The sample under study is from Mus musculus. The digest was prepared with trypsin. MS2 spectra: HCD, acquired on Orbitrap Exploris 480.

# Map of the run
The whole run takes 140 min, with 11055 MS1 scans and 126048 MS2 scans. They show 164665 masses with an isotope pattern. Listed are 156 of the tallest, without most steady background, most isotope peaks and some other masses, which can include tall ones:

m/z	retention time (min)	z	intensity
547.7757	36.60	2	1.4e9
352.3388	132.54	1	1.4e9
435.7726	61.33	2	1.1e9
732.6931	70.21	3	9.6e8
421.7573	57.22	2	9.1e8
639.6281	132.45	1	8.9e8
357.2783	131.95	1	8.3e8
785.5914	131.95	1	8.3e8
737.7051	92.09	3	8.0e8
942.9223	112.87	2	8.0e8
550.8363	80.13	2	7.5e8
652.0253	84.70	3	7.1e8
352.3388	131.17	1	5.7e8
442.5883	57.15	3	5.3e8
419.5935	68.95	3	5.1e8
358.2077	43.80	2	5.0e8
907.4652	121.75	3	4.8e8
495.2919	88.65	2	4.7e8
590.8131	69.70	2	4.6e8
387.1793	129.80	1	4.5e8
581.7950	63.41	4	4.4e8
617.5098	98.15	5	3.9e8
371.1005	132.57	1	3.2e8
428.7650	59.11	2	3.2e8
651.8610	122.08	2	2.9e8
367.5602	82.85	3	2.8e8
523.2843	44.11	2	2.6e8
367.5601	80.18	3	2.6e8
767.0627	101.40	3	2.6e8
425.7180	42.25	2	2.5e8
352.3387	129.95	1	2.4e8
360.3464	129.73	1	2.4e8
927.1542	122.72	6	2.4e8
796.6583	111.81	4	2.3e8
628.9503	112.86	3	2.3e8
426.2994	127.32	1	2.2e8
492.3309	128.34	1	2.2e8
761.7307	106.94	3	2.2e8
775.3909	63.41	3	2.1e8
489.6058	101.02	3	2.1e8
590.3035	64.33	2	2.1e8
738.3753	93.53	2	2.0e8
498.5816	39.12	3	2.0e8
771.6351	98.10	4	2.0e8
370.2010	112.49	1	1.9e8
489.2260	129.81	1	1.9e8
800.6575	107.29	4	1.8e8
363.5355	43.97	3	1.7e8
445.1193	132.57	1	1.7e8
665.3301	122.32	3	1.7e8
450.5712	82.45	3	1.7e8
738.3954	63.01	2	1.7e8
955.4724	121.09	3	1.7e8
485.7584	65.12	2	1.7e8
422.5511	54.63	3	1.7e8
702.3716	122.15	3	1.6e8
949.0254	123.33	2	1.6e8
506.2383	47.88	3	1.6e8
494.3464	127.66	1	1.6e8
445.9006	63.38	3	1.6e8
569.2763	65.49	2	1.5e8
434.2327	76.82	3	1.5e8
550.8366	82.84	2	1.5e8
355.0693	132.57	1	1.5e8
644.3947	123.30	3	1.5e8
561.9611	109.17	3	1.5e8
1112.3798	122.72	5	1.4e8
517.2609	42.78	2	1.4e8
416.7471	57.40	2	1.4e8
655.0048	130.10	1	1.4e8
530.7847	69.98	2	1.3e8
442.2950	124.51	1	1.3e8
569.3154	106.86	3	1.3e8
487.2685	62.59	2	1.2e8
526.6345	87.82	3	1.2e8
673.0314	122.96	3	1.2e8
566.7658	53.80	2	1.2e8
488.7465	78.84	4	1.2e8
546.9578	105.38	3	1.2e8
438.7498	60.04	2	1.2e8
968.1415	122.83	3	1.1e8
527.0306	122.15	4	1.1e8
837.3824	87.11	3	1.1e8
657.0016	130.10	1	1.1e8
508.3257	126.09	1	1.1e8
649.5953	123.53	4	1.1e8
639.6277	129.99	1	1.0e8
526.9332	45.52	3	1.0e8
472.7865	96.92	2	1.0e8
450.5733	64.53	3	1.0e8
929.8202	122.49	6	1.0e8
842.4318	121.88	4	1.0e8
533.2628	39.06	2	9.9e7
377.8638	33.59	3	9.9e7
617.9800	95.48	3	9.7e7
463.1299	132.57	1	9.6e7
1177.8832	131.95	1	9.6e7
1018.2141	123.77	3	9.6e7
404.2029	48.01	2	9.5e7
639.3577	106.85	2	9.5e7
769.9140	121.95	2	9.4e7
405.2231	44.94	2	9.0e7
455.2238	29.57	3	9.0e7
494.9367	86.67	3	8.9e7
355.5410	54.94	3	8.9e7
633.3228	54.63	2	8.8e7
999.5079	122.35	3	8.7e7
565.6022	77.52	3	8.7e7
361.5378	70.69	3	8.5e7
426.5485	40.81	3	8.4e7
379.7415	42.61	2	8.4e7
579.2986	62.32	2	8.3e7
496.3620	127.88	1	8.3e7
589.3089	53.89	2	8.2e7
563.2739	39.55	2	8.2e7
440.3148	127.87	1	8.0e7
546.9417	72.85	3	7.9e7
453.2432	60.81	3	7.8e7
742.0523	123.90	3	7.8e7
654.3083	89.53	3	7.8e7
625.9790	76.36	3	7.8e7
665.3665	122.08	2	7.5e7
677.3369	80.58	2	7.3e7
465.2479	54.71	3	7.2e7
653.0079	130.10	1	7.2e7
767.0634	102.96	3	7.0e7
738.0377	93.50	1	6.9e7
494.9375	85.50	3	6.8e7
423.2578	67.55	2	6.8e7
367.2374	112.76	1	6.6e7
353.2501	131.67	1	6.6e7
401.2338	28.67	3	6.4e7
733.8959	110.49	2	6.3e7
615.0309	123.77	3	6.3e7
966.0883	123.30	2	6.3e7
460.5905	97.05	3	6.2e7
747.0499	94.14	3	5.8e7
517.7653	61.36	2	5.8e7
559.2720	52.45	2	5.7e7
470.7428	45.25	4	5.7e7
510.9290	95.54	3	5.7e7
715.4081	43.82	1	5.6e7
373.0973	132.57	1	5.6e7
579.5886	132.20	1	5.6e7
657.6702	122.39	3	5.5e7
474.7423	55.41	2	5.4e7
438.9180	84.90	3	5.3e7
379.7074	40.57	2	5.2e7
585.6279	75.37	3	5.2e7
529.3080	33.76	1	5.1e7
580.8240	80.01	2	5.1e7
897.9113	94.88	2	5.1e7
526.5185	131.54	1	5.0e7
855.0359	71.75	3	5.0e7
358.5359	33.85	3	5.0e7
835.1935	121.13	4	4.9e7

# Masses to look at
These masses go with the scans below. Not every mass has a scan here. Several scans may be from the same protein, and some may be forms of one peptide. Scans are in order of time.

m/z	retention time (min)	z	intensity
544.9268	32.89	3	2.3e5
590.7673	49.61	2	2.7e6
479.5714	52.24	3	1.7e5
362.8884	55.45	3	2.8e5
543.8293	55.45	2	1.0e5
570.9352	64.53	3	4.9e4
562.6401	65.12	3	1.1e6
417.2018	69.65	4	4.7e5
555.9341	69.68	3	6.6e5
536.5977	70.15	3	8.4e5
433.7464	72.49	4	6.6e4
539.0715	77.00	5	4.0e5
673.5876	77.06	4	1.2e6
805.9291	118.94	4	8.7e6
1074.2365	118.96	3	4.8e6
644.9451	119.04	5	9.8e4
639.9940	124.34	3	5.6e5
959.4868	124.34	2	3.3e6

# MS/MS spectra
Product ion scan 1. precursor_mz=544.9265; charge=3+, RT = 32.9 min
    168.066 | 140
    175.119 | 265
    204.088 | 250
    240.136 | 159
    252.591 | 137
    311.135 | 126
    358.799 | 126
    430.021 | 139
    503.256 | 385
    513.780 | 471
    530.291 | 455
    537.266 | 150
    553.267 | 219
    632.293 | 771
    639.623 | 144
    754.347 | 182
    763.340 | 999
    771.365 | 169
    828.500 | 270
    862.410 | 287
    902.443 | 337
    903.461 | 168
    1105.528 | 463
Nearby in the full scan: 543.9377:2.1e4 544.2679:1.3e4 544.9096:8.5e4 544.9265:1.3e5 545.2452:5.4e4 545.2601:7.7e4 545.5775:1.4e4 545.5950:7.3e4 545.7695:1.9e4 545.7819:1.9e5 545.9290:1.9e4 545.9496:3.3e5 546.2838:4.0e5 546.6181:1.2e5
Top candidate: QKEQEQVMEAQER
How sure: 0.90
Lower-ranked matches: none in contention
Protein: Guanylate-binding protein 3 (Gbp3, Q61107)
Annotation: 175.119 is y1+; 240.136 is b2-NH3+; 503.256 is y4+; 632.293 is y5+; 763.340 is y6+; 771.365 is b6+; 862.410 is y7+

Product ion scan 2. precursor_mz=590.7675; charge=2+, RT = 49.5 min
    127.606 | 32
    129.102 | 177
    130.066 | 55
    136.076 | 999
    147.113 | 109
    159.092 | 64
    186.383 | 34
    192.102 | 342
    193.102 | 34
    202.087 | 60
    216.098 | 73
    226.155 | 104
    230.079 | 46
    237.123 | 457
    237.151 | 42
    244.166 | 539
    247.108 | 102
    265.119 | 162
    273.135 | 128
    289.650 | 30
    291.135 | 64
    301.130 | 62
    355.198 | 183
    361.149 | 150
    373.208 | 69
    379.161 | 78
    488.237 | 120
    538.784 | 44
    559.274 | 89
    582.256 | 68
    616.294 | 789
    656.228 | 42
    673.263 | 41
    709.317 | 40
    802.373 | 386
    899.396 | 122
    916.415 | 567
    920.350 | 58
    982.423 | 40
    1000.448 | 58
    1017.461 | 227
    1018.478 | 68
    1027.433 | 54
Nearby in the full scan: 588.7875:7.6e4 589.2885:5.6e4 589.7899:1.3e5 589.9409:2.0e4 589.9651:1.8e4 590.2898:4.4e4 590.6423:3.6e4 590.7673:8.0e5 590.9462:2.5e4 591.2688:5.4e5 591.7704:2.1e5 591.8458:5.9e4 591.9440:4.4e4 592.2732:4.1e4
Top candidate: YTNWGADEPK
How sure: 0.99
Lower-ranked matches: none in contention
Protein: Macrophage mannose receptor 1 (Mrc1, Q61830)
Annotation: 129.102 is y1-H2O+; 136.076 is immonium Y; 147.113 is y1+; 159.092 is immonium W; 216.098 is internal TN; 226.155 is y2-H2O+; 237.123 is a2+; 244.166 is y2+; 247.108 is b2-H2O+; 265.119 is b2+; 273.135 is internal NW-CO; 301.130 is internal NW; 355.198 is y3-H2O+; 361.149 is b3-H2O+; 373.208 is y3+; 379.161 is b3+; 488.237 is y4+; 559.274 is y5+; 582.256 is prec-NH3++; 616.294 is y6+; 802.373 is y7+; 899.396 is y8-NH3+; 916.415 is y8+; 920.350 is b8-NH3+; 1017.461 is y9+

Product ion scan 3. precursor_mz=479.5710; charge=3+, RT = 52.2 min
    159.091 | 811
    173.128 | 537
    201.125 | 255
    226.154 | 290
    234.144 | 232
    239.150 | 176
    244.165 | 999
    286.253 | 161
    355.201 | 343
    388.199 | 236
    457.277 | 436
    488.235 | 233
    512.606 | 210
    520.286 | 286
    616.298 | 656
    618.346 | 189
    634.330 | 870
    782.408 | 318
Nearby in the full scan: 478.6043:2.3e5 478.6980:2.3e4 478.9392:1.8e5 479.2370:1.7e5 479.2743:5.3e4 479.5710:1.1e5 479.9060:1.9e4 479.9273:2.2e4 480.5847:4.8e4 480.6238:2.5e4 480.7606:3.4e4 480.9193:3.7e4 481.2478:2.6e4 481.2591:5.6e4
Top candidate: VRYTNWGADEPK selected as M+1
How sure: 0.90
Lower-ranked matches: none in contention
Protein: Macrophage mannose receptor 1 (Mrc1, Q61830)
Annotation: 159.091 is immonium W; 226.154 is y2-H2O+; 239.150 is b2-NH3+; 244.165 is y2+; 355.201 is y3-H2O+; 488.235 is y4+; 520.286 is b4+; 616.298 is y6+; 634.330 is b5+

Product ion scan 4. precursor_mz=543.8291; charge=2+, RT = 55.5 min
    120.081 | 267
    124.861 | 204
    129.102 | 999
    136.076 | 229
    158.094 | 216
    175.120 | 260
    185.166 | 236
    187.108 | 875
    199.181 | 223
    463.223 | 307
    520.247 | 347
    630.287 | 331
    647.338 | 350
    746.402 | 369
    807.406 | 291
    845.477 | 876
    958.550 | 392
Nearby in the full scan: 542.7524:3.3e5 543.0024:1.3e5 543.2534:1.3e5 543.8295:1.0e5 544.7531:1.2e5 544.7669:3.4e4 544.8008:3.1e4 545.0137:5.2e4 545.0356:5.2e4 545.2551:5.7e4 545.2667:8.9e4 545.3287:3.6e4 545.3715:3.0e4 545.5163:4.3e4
Top candidate: KLVVTIEER
How sure: 0.99
Lower-ranked matches: none in contention
Protein: Guanylate-binding protein 3 (Gbp3, Q61107)
Annotation: 158.094 is y1-NH3+; 175.120 is y1+; 647.338 is y5+; 746.402 is y6+; 845.477 is y7+; 958.550 is y8+

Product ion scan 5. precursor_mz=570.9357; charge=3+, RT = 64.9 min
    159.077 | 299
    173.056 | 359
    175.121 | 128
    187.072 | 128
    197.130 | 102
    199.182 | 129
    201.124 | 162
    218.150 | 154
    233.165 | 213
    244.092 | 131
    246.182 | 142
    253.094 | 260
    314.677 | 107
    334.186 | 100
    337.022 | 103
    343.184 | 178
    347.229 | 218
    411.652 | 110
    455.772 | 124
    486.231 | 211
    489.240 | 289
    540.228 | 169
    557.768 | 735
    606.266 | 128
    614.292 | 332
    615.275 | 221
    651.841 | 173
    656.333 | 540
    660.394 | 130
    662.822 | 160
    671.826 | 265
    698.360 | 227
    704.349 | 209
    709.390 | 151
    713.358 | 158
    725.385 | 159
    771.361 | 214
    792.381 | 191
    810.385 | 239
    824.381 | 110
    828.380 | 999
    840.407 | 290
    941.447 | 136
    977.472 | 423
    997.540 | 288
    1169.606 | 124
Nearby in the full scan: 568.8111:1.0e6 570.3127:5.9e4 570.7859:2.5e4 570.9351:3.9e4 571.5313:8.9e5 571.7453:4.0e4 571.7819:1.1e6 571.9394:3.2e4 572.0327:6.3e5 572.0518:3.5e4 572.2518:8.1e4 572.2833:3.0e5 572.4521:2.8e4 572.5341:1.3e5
Top candidate: unassigned

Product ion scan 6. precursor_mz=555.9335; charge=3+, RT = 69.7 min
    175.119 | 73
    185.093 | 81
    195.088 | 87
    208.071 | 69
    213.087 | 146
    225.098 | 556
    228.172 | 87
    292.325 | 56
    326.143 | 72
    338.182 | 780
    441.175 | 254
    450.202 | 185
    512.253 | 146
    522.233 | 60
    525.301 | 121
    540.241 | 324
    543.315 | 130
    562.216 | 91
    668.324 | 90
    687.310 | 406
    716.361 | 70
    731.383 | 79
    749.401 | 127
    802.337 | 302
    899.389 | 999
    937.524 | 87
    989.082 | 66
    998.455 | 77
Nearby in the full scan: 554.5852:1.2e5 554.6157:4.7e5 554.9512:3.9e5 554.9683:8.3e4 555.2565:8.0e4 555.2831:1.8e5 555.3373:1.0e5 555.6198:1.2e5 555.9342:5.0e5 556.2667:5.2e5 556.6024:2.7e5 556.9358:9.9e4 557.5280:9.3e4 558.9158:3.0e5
Top candidate: SHTDVKVPDFSDYR
How sure: 0.99
Lower-ranked matches: none in contention
Protein: Cytochrome b-c1 complex subunit Rieske, mitochondrial (Uqcrfs1, Q9CR68)
Annotation: 175.119 is y1+; 185.093 is internal PD-CO; 213.087 is internal PD; 225.098 is b2+; 228.172 is internal VK; 326.143 is b3+; 338.182 is y2+; 441.175 is b4+; 450.202 is y7++; 522.233 is b5-H2O+; 540.241 is b5+; 562.216 is internal PDFSD; 687.310 is y5+; 749.401 is b7-H2O+; 802.337 is y6+; 899.389 is y7+; 998.455 is y8+

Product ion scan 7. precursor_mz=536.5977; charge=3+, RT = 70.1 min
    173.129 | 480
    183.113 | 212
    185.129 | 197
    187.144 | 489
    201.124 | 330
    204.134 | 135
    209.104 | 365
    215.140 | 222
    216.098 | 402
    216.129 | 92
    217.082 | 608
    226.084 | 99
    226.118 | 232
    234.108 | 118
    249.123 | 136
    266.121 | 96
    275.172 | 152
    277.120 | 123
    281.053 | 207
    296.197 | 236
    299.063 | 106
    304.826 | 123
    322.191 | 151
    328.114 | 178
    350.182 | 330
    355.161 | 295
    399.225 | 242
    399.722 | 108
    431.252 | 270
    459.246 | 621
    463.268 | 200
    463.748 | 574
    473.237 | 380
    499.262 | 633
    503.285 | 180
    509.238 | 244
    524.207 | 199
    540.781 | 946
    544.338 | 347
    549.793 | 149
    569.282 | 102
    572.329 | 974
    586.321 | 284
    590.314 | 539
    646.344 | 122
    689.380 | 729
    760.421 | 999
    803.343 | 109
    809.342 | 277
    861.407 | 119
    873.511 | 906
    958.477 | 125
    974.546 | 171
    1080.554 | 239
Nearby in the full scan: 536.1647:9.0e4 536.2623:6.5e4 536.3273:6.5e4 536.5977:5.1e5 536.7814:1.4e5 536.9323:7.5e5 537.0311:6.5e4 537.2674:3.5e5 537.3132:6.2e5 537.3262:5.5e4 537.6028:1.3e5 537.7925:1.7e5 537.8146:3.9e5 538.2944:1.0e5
Top candidate: HALHIPQEATFENT
How sure: 0.99
Lower-ranked matches: none in contention
Protein: Macrophage mannose receptor 1 (Mrc1, Q61830)
Annotation: 209.104 is b2+; 216.098 is y2-H2O+; 217.082 is y2-NH3+; 234.108 is y2+; 322.191 is b3+; 355.161 is internal PQE; 399.225 is b7++; 431.252 is a4+; 459.246 is b4+; 463.748 is b8++; 499.262 is b9++; 540.781 is b10-H2O++; 544.338 is a5+; 549.793 is b10++; 572.329 is b5+; 1080.554 is b10-H2O+

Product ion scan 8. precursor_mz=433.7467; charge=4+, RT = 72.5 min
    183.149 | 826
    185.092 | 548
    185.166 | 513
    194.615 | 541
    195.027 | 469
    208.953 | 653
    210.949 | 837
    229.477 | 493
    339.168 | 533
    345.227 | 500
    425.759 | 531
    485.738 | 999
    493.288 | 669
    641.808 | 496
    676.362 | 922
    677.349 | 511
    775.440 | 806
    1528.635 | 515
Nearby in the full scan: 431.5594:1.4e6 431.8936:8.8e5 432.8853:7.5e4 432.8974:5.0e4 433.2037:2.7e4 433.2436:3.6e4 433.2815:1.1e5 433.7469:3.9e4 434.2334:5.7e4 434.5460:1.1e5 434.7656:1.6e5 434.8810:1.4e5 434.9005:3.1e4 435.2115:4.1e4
Top candidate: KYNLEVPLVSEQGKK
How sure: 0.60
Lower-ranked matches: none in contention
Protein: High affinity immunoglobulin gamma Fc receptor I (Fcgr1, P26151), if the peptide is right
Annotation: 493.288 is y9++; 676.362 is y6+; 775.440 is y7+

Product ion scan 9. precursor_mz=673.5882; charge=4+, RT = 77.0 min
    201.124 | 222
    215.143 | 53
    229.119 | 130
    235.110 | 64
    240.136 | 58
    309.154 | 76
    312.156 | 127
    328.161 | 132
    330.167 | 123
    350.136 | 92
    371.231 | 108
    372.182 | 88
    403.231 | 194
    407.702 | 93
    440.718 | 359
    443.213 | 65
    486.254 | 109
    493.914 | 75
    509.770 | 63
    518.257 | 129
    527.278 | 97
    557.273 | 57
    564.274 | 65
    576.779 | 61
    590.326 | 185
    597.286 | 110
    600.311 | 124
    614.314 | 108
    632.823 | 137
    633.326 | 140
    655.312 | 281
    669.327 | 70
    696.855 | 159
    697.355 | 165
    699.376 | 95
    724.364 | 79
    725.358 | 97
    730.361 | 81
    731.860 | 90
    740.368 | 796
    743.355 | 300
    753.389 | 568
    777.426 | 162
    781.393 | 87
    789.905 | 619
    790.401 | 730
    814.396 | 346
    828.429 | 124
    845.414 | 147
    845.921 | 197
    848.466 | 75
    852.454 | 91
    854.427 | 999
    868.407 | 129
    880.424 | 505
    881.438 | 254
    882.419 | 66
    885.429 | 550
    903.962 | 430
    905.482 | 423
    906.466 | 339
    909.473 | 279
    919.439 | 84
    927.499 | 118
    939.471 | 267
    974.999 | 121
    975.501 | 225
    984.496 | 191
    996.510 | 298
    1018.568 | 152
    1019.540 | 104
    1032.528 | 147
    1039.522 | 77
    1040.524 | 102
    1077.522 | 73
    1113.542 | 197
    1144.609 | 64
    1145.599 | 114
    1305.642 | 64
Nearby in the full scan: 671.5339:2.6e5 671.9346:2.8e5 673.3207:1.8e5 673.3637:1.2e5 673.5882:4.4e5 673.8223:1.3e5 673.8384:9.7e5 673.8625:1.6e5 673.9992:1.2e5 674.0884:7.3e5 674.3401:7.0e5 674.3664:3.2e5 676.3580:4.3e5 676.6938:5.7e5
Top candidate: KEIDQEAAVEVSQLRDPQHDLDR
How sure: 0.99
Lower-ranked matches: none in contention
Protein: Cytochrome b-c1 complex subunit Rieske, mitochondrial (Uqcrfs1, Q9CR68)
Annotation: 229.119 is internal ID; 240.136 is b2-H2O+; 328.161 is y5++; 371.231 is b3+; 372.182 is b6++; 403.231 is y3+; 407.702 is b7++; 440.718 is y7++; 443.213 is b8++; 486.254 is b4+; 493.914 is y12+++; 518.257 is y4+; 557.273 is b10++; 597.286 is b5-NH3+; 614.314 is b5+; 632.823 is y10++; 633.326 is y10++ 13C; 655.312 is y5+; 669.327 is prec-NH3++++; 696.855 is y11++; 697.355 is y11++ 13C; 725.358 is b19+++; 731.860 is y12-NH3++; 740.368 is y12++; 743.355 is b6+; 781.393 is y13-NH3++; 789.905 is y13++; 790.401 is y13++ 13C; 814.396 is b7+; 845.414 is y14-H2O++; 845.921 is y14-NH3++; 854.427 is y14++; 868.407 is b8-NH3+; 880.424 is y7+; 885.429 is b8+; 903.962 is y15++; 906.466 is b16++; 939.471 is y16++; 974.999 is y17++; 975.501 is y17++ 13C; 984.496 is b9+; 1039.522 is y18++; 1113.542 is b10+
Another precursor seems to contribute: ISELGAGNGGVVFK (2+), giving 201.124 is b2+; 330.167 is b3+; 777.426 is y8+; 848.466 is y9+; 905.482 is y10+; 1018.568 is y11+

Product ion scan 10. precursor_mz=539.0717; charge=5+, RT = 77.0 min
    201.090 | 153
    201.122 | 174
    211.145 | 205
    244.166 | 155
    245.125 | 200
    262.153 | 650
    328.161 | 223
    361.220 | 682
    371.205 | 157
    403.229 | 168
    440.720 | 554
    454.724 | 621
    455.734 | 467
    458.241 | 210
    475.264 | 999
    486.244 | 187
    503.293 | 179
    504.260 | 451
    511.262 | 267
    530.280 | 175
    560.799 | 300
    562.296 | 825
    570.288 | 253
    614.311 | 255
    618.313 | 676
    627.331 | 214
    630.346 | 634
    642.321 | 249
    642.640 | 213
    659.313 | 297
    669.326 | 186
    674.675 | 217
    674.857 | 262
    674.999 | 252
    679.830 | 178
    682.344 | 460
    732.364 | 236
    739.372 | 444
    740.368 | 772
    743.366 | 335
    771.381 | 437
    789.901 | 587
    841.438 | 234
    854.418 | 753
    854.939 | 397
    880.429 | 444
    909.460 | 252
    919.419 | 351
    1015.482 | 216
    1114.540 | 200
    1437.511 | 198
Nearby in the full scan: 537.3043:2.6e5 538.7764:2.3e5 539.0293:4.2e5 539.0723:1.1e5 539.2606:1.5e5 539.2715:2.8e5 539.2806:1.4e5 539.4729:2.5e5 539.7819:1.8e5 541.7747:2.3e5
Same neutral mass as scan 9, in a different charge state and at about the same time. Shared peaks include scan 9's b6+, y3+, y5++, y7+, y7++, y12++, y13++ and y14++.
Top candidate: KEIDQEAAVEVSQLRDPQHDLDR
How sure: 0.90
Lower-ranked matches: none in contention
Protein: Cytochrome b-c1 complex subunit Rieske, mitochondrial (Uqcrfs1, Q9CR68)
Annotation: 328.161 is y5++; 403.229 is y3+; 440.720 is y7++; 614.311 is b5+; 740.368 is y12++; 743.366 is b6+; 789.901 is y13++; 854.418 is y14++; 880.429 is y7+
Another precursor seems to contribute: IPPYHYIHVLDQNSNVSR (4+), giving 211.145 is b2+; 262.153 is y2+; 361.220 is y3+; 475.264 is y4+; 562.296 is y5+; 771.381 is b6+; 919.419 is y8+

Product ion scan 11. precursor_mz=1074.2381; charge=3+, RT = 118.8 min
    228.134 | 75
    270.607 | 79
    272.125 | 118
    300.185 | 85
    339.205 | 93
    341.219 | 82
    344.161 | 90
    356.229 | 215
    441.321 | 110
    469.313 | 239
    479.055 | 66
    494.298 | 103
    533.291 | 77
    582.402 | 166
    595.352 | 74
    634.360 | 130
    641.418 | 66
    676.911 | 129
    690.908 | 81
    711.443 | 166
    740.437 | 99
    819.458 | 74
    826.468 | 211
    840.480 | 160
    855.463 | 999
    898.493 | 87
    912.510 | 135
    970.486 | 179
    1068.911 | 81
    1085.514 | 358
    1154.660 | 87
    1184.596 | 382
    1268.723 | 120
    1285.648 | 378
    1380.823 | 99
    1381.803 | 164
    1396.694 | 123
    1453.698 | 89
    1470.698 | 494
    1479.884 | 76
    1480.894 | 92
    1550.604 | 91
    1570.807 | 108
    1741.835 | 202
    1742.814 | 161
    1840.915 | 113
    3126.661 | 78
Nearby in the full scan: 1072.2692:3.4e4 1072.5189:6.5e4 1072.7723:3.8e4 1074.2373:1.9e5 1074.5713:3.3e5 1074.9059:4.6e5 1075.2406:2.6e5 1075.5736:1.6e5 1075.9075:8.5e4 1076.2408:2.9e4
Top candidate: KNIILEEGKEILVGDVGQTVDDPYTTFVK
How sure: 0.99
Lower-ranked matches: none in contention
Protein: Cofilin-1 (Cfl1, P18760)
Annotation: 228.134 is internal NI; 272.125 is internal VGD; 339.205 is b3-NH3+; 341.219 is internal NII; 356.229 is b3+; 441.321 is a4+; 469.313 is b4+; 494.298 is y4+; 582.402 is b5+; 595.352 is y5+; 634.360 is b11++; 690.908 is b12++; 711.443 is b6+; 740.437 is b13++; 826.468 is b15++; 840.480 is b7+; 855.463 is y7+; 970.486 is y8+; 1085.514 is y9+; 1154.660 is b10+; 1184.596 is y10+; 1285.648 is y11+; 1380.823 is b12+; 1453.698 is y13-NH3+; 1470.698 is y13+; 1479.884 is b13+; 1480.894 is b13+ 13C; 1741.835 is y16+; 1840.915 is y17+

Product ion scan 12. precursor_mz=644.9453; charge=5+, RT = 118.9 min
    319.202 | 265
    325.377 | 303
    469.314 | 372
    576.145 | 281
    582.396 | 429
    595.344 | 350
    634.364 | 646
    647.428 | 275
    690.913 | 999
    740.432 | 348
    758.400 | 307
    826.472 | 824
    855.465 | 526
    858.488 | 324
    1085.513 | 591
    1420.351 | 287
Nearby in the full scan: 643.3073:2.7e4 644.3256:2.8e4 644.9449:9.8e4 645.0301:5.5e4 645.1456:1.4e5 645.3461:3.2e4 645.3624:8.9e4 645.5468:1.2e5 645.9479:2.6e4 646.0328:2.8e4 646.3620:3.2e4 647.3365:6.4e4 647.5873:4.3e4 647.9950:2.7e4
Same neutral mass as scan 11, at another charge and at about the same time. Recurring here: scan 11's b5+, b11++, b12++, b13++, b15++, y5+, y7+ and y9+.
Top candidate: KNIILEEGKEILVGDVGQTVDDPYTTFVK
How sure: 0.90
Lower-ranked matches: none in contention
Protein: Cofilin-1 (Cfl1, P18760)
Annotation: 469.314 is b4+; 582.396 is b5+; 595.344 is y5+; 634.364 is b11++; 690.913 is b12++; 740.432 is b13++; 758.400 is y6+; 826.472 is b15++; 855.465 is y7+; 1085.513 is y9+

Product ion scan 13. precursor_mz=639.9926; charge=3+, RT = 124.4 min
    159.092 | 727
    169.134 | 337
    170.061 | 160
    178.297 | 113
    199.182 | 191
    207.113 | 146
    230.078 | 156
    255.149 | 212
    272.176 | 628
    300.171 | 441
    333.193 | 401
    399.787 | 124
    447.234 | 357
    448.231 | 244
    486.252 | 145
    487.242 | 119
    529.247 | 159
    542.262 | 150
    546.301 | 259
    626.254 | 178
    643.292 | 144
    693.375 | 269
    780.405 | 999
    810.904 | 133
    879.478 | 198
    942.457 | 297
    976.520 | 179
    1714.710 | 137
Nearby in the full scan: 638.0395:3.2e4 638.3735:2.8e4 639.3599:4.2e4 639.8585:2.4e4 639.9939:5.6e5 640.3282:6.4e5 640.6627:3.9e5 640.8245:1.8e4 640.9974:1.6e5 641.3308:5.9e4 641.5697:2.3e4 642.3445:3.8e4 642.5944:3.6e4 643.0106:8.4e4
Top candidate: WLWLNDNPVSFVNWK
How sure: 0.99
Lower-ranked matches: none in contention
Protein: Macrophage mannose receptor 1 (Mrc1, Q61830)
Annotation: 159.092 is immonium W; 230.078 is internal ND; 272.176 is a2+; 300.171 is b2+; 333.193 is y2+; 447.234 is y3+; 486.252 is b3+; 546.301 is y4+; 693.375 is y5+; 780.405 is y6+; 879.478 is y7+; 942.457 is b7+; 976.520 is y8+

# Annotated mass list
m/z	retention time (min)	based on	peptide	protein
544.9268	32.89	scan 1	QKEQEQVMEAQER	Gbp3
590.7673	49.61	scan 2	YTNWGADEPK	Mrc1
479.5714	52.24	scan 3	VRYTNWGADEPK selected as M+1	Mrc1
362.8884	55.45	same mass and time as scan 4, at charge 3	KLVVTIEER	Gbp3
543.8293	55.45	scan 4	KLVVTIEER	Gbp3
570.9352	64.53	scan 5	not assigned	-
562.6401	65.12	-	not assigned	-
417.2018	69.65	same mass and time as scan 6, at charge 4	SHTDVKVPDFSDYR	Uqcrfs1
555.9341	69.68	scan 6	SHTDVKVPDFSDYR	Uqcrfs1
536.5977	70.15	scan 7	HALHIPQEATFENT	Mrc1
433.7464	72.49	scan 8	KYNLEVPLVSEQGKK (uncertain)	Fcgr1, if the peptide is right
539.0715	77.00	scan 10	KEIDQEAAVEVSQLRDPQHDLDR	Uqcrfs1
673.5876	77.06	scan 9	KEIDQEAAVEVSQLRDPQHDLDR	Uqcrfs1
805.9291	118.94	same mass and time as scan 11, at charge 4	KNIILEEGKEILVGDVGQTVDDPYTTFVK	Cfl1
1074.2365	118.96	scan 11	KNIILEEGKEILVGDVGQTVDDPYTTFVK	Cfl1
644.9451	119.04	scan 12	KNIILEEGKEILVGDVGQTVDDPYTTFVK	Cfl1
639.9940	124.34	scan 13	WLWLNDNPVSFVNWK	Mrc1
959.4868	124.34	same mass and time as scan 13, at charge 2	WLWLNDNPVSFVNWK	Mrc1

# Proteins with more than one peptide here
- Scans 1 and 4: 2 peptides of Guanylate-binding protein 3 (Gbp3, Q61107). These scans cover residues 376-384 and 503-515 of its 620 residues.
- Scans 2, 3, 7 and 13: 4 peptides of Macrophage mannose receptor 1 (Mrc1, Q61830). These scans cover residues 1173-1184, 1306-1320 and 1414-1427 of its 1456 residues.
- Scans 6, 9 and 10: 2 peptides of Cytochrome b-c1 complex subunit Rieske, mitochondrial (Uqcrfs1, Q9CR68). These scans cover residues 79-92 and 182-204 of its 274 residues.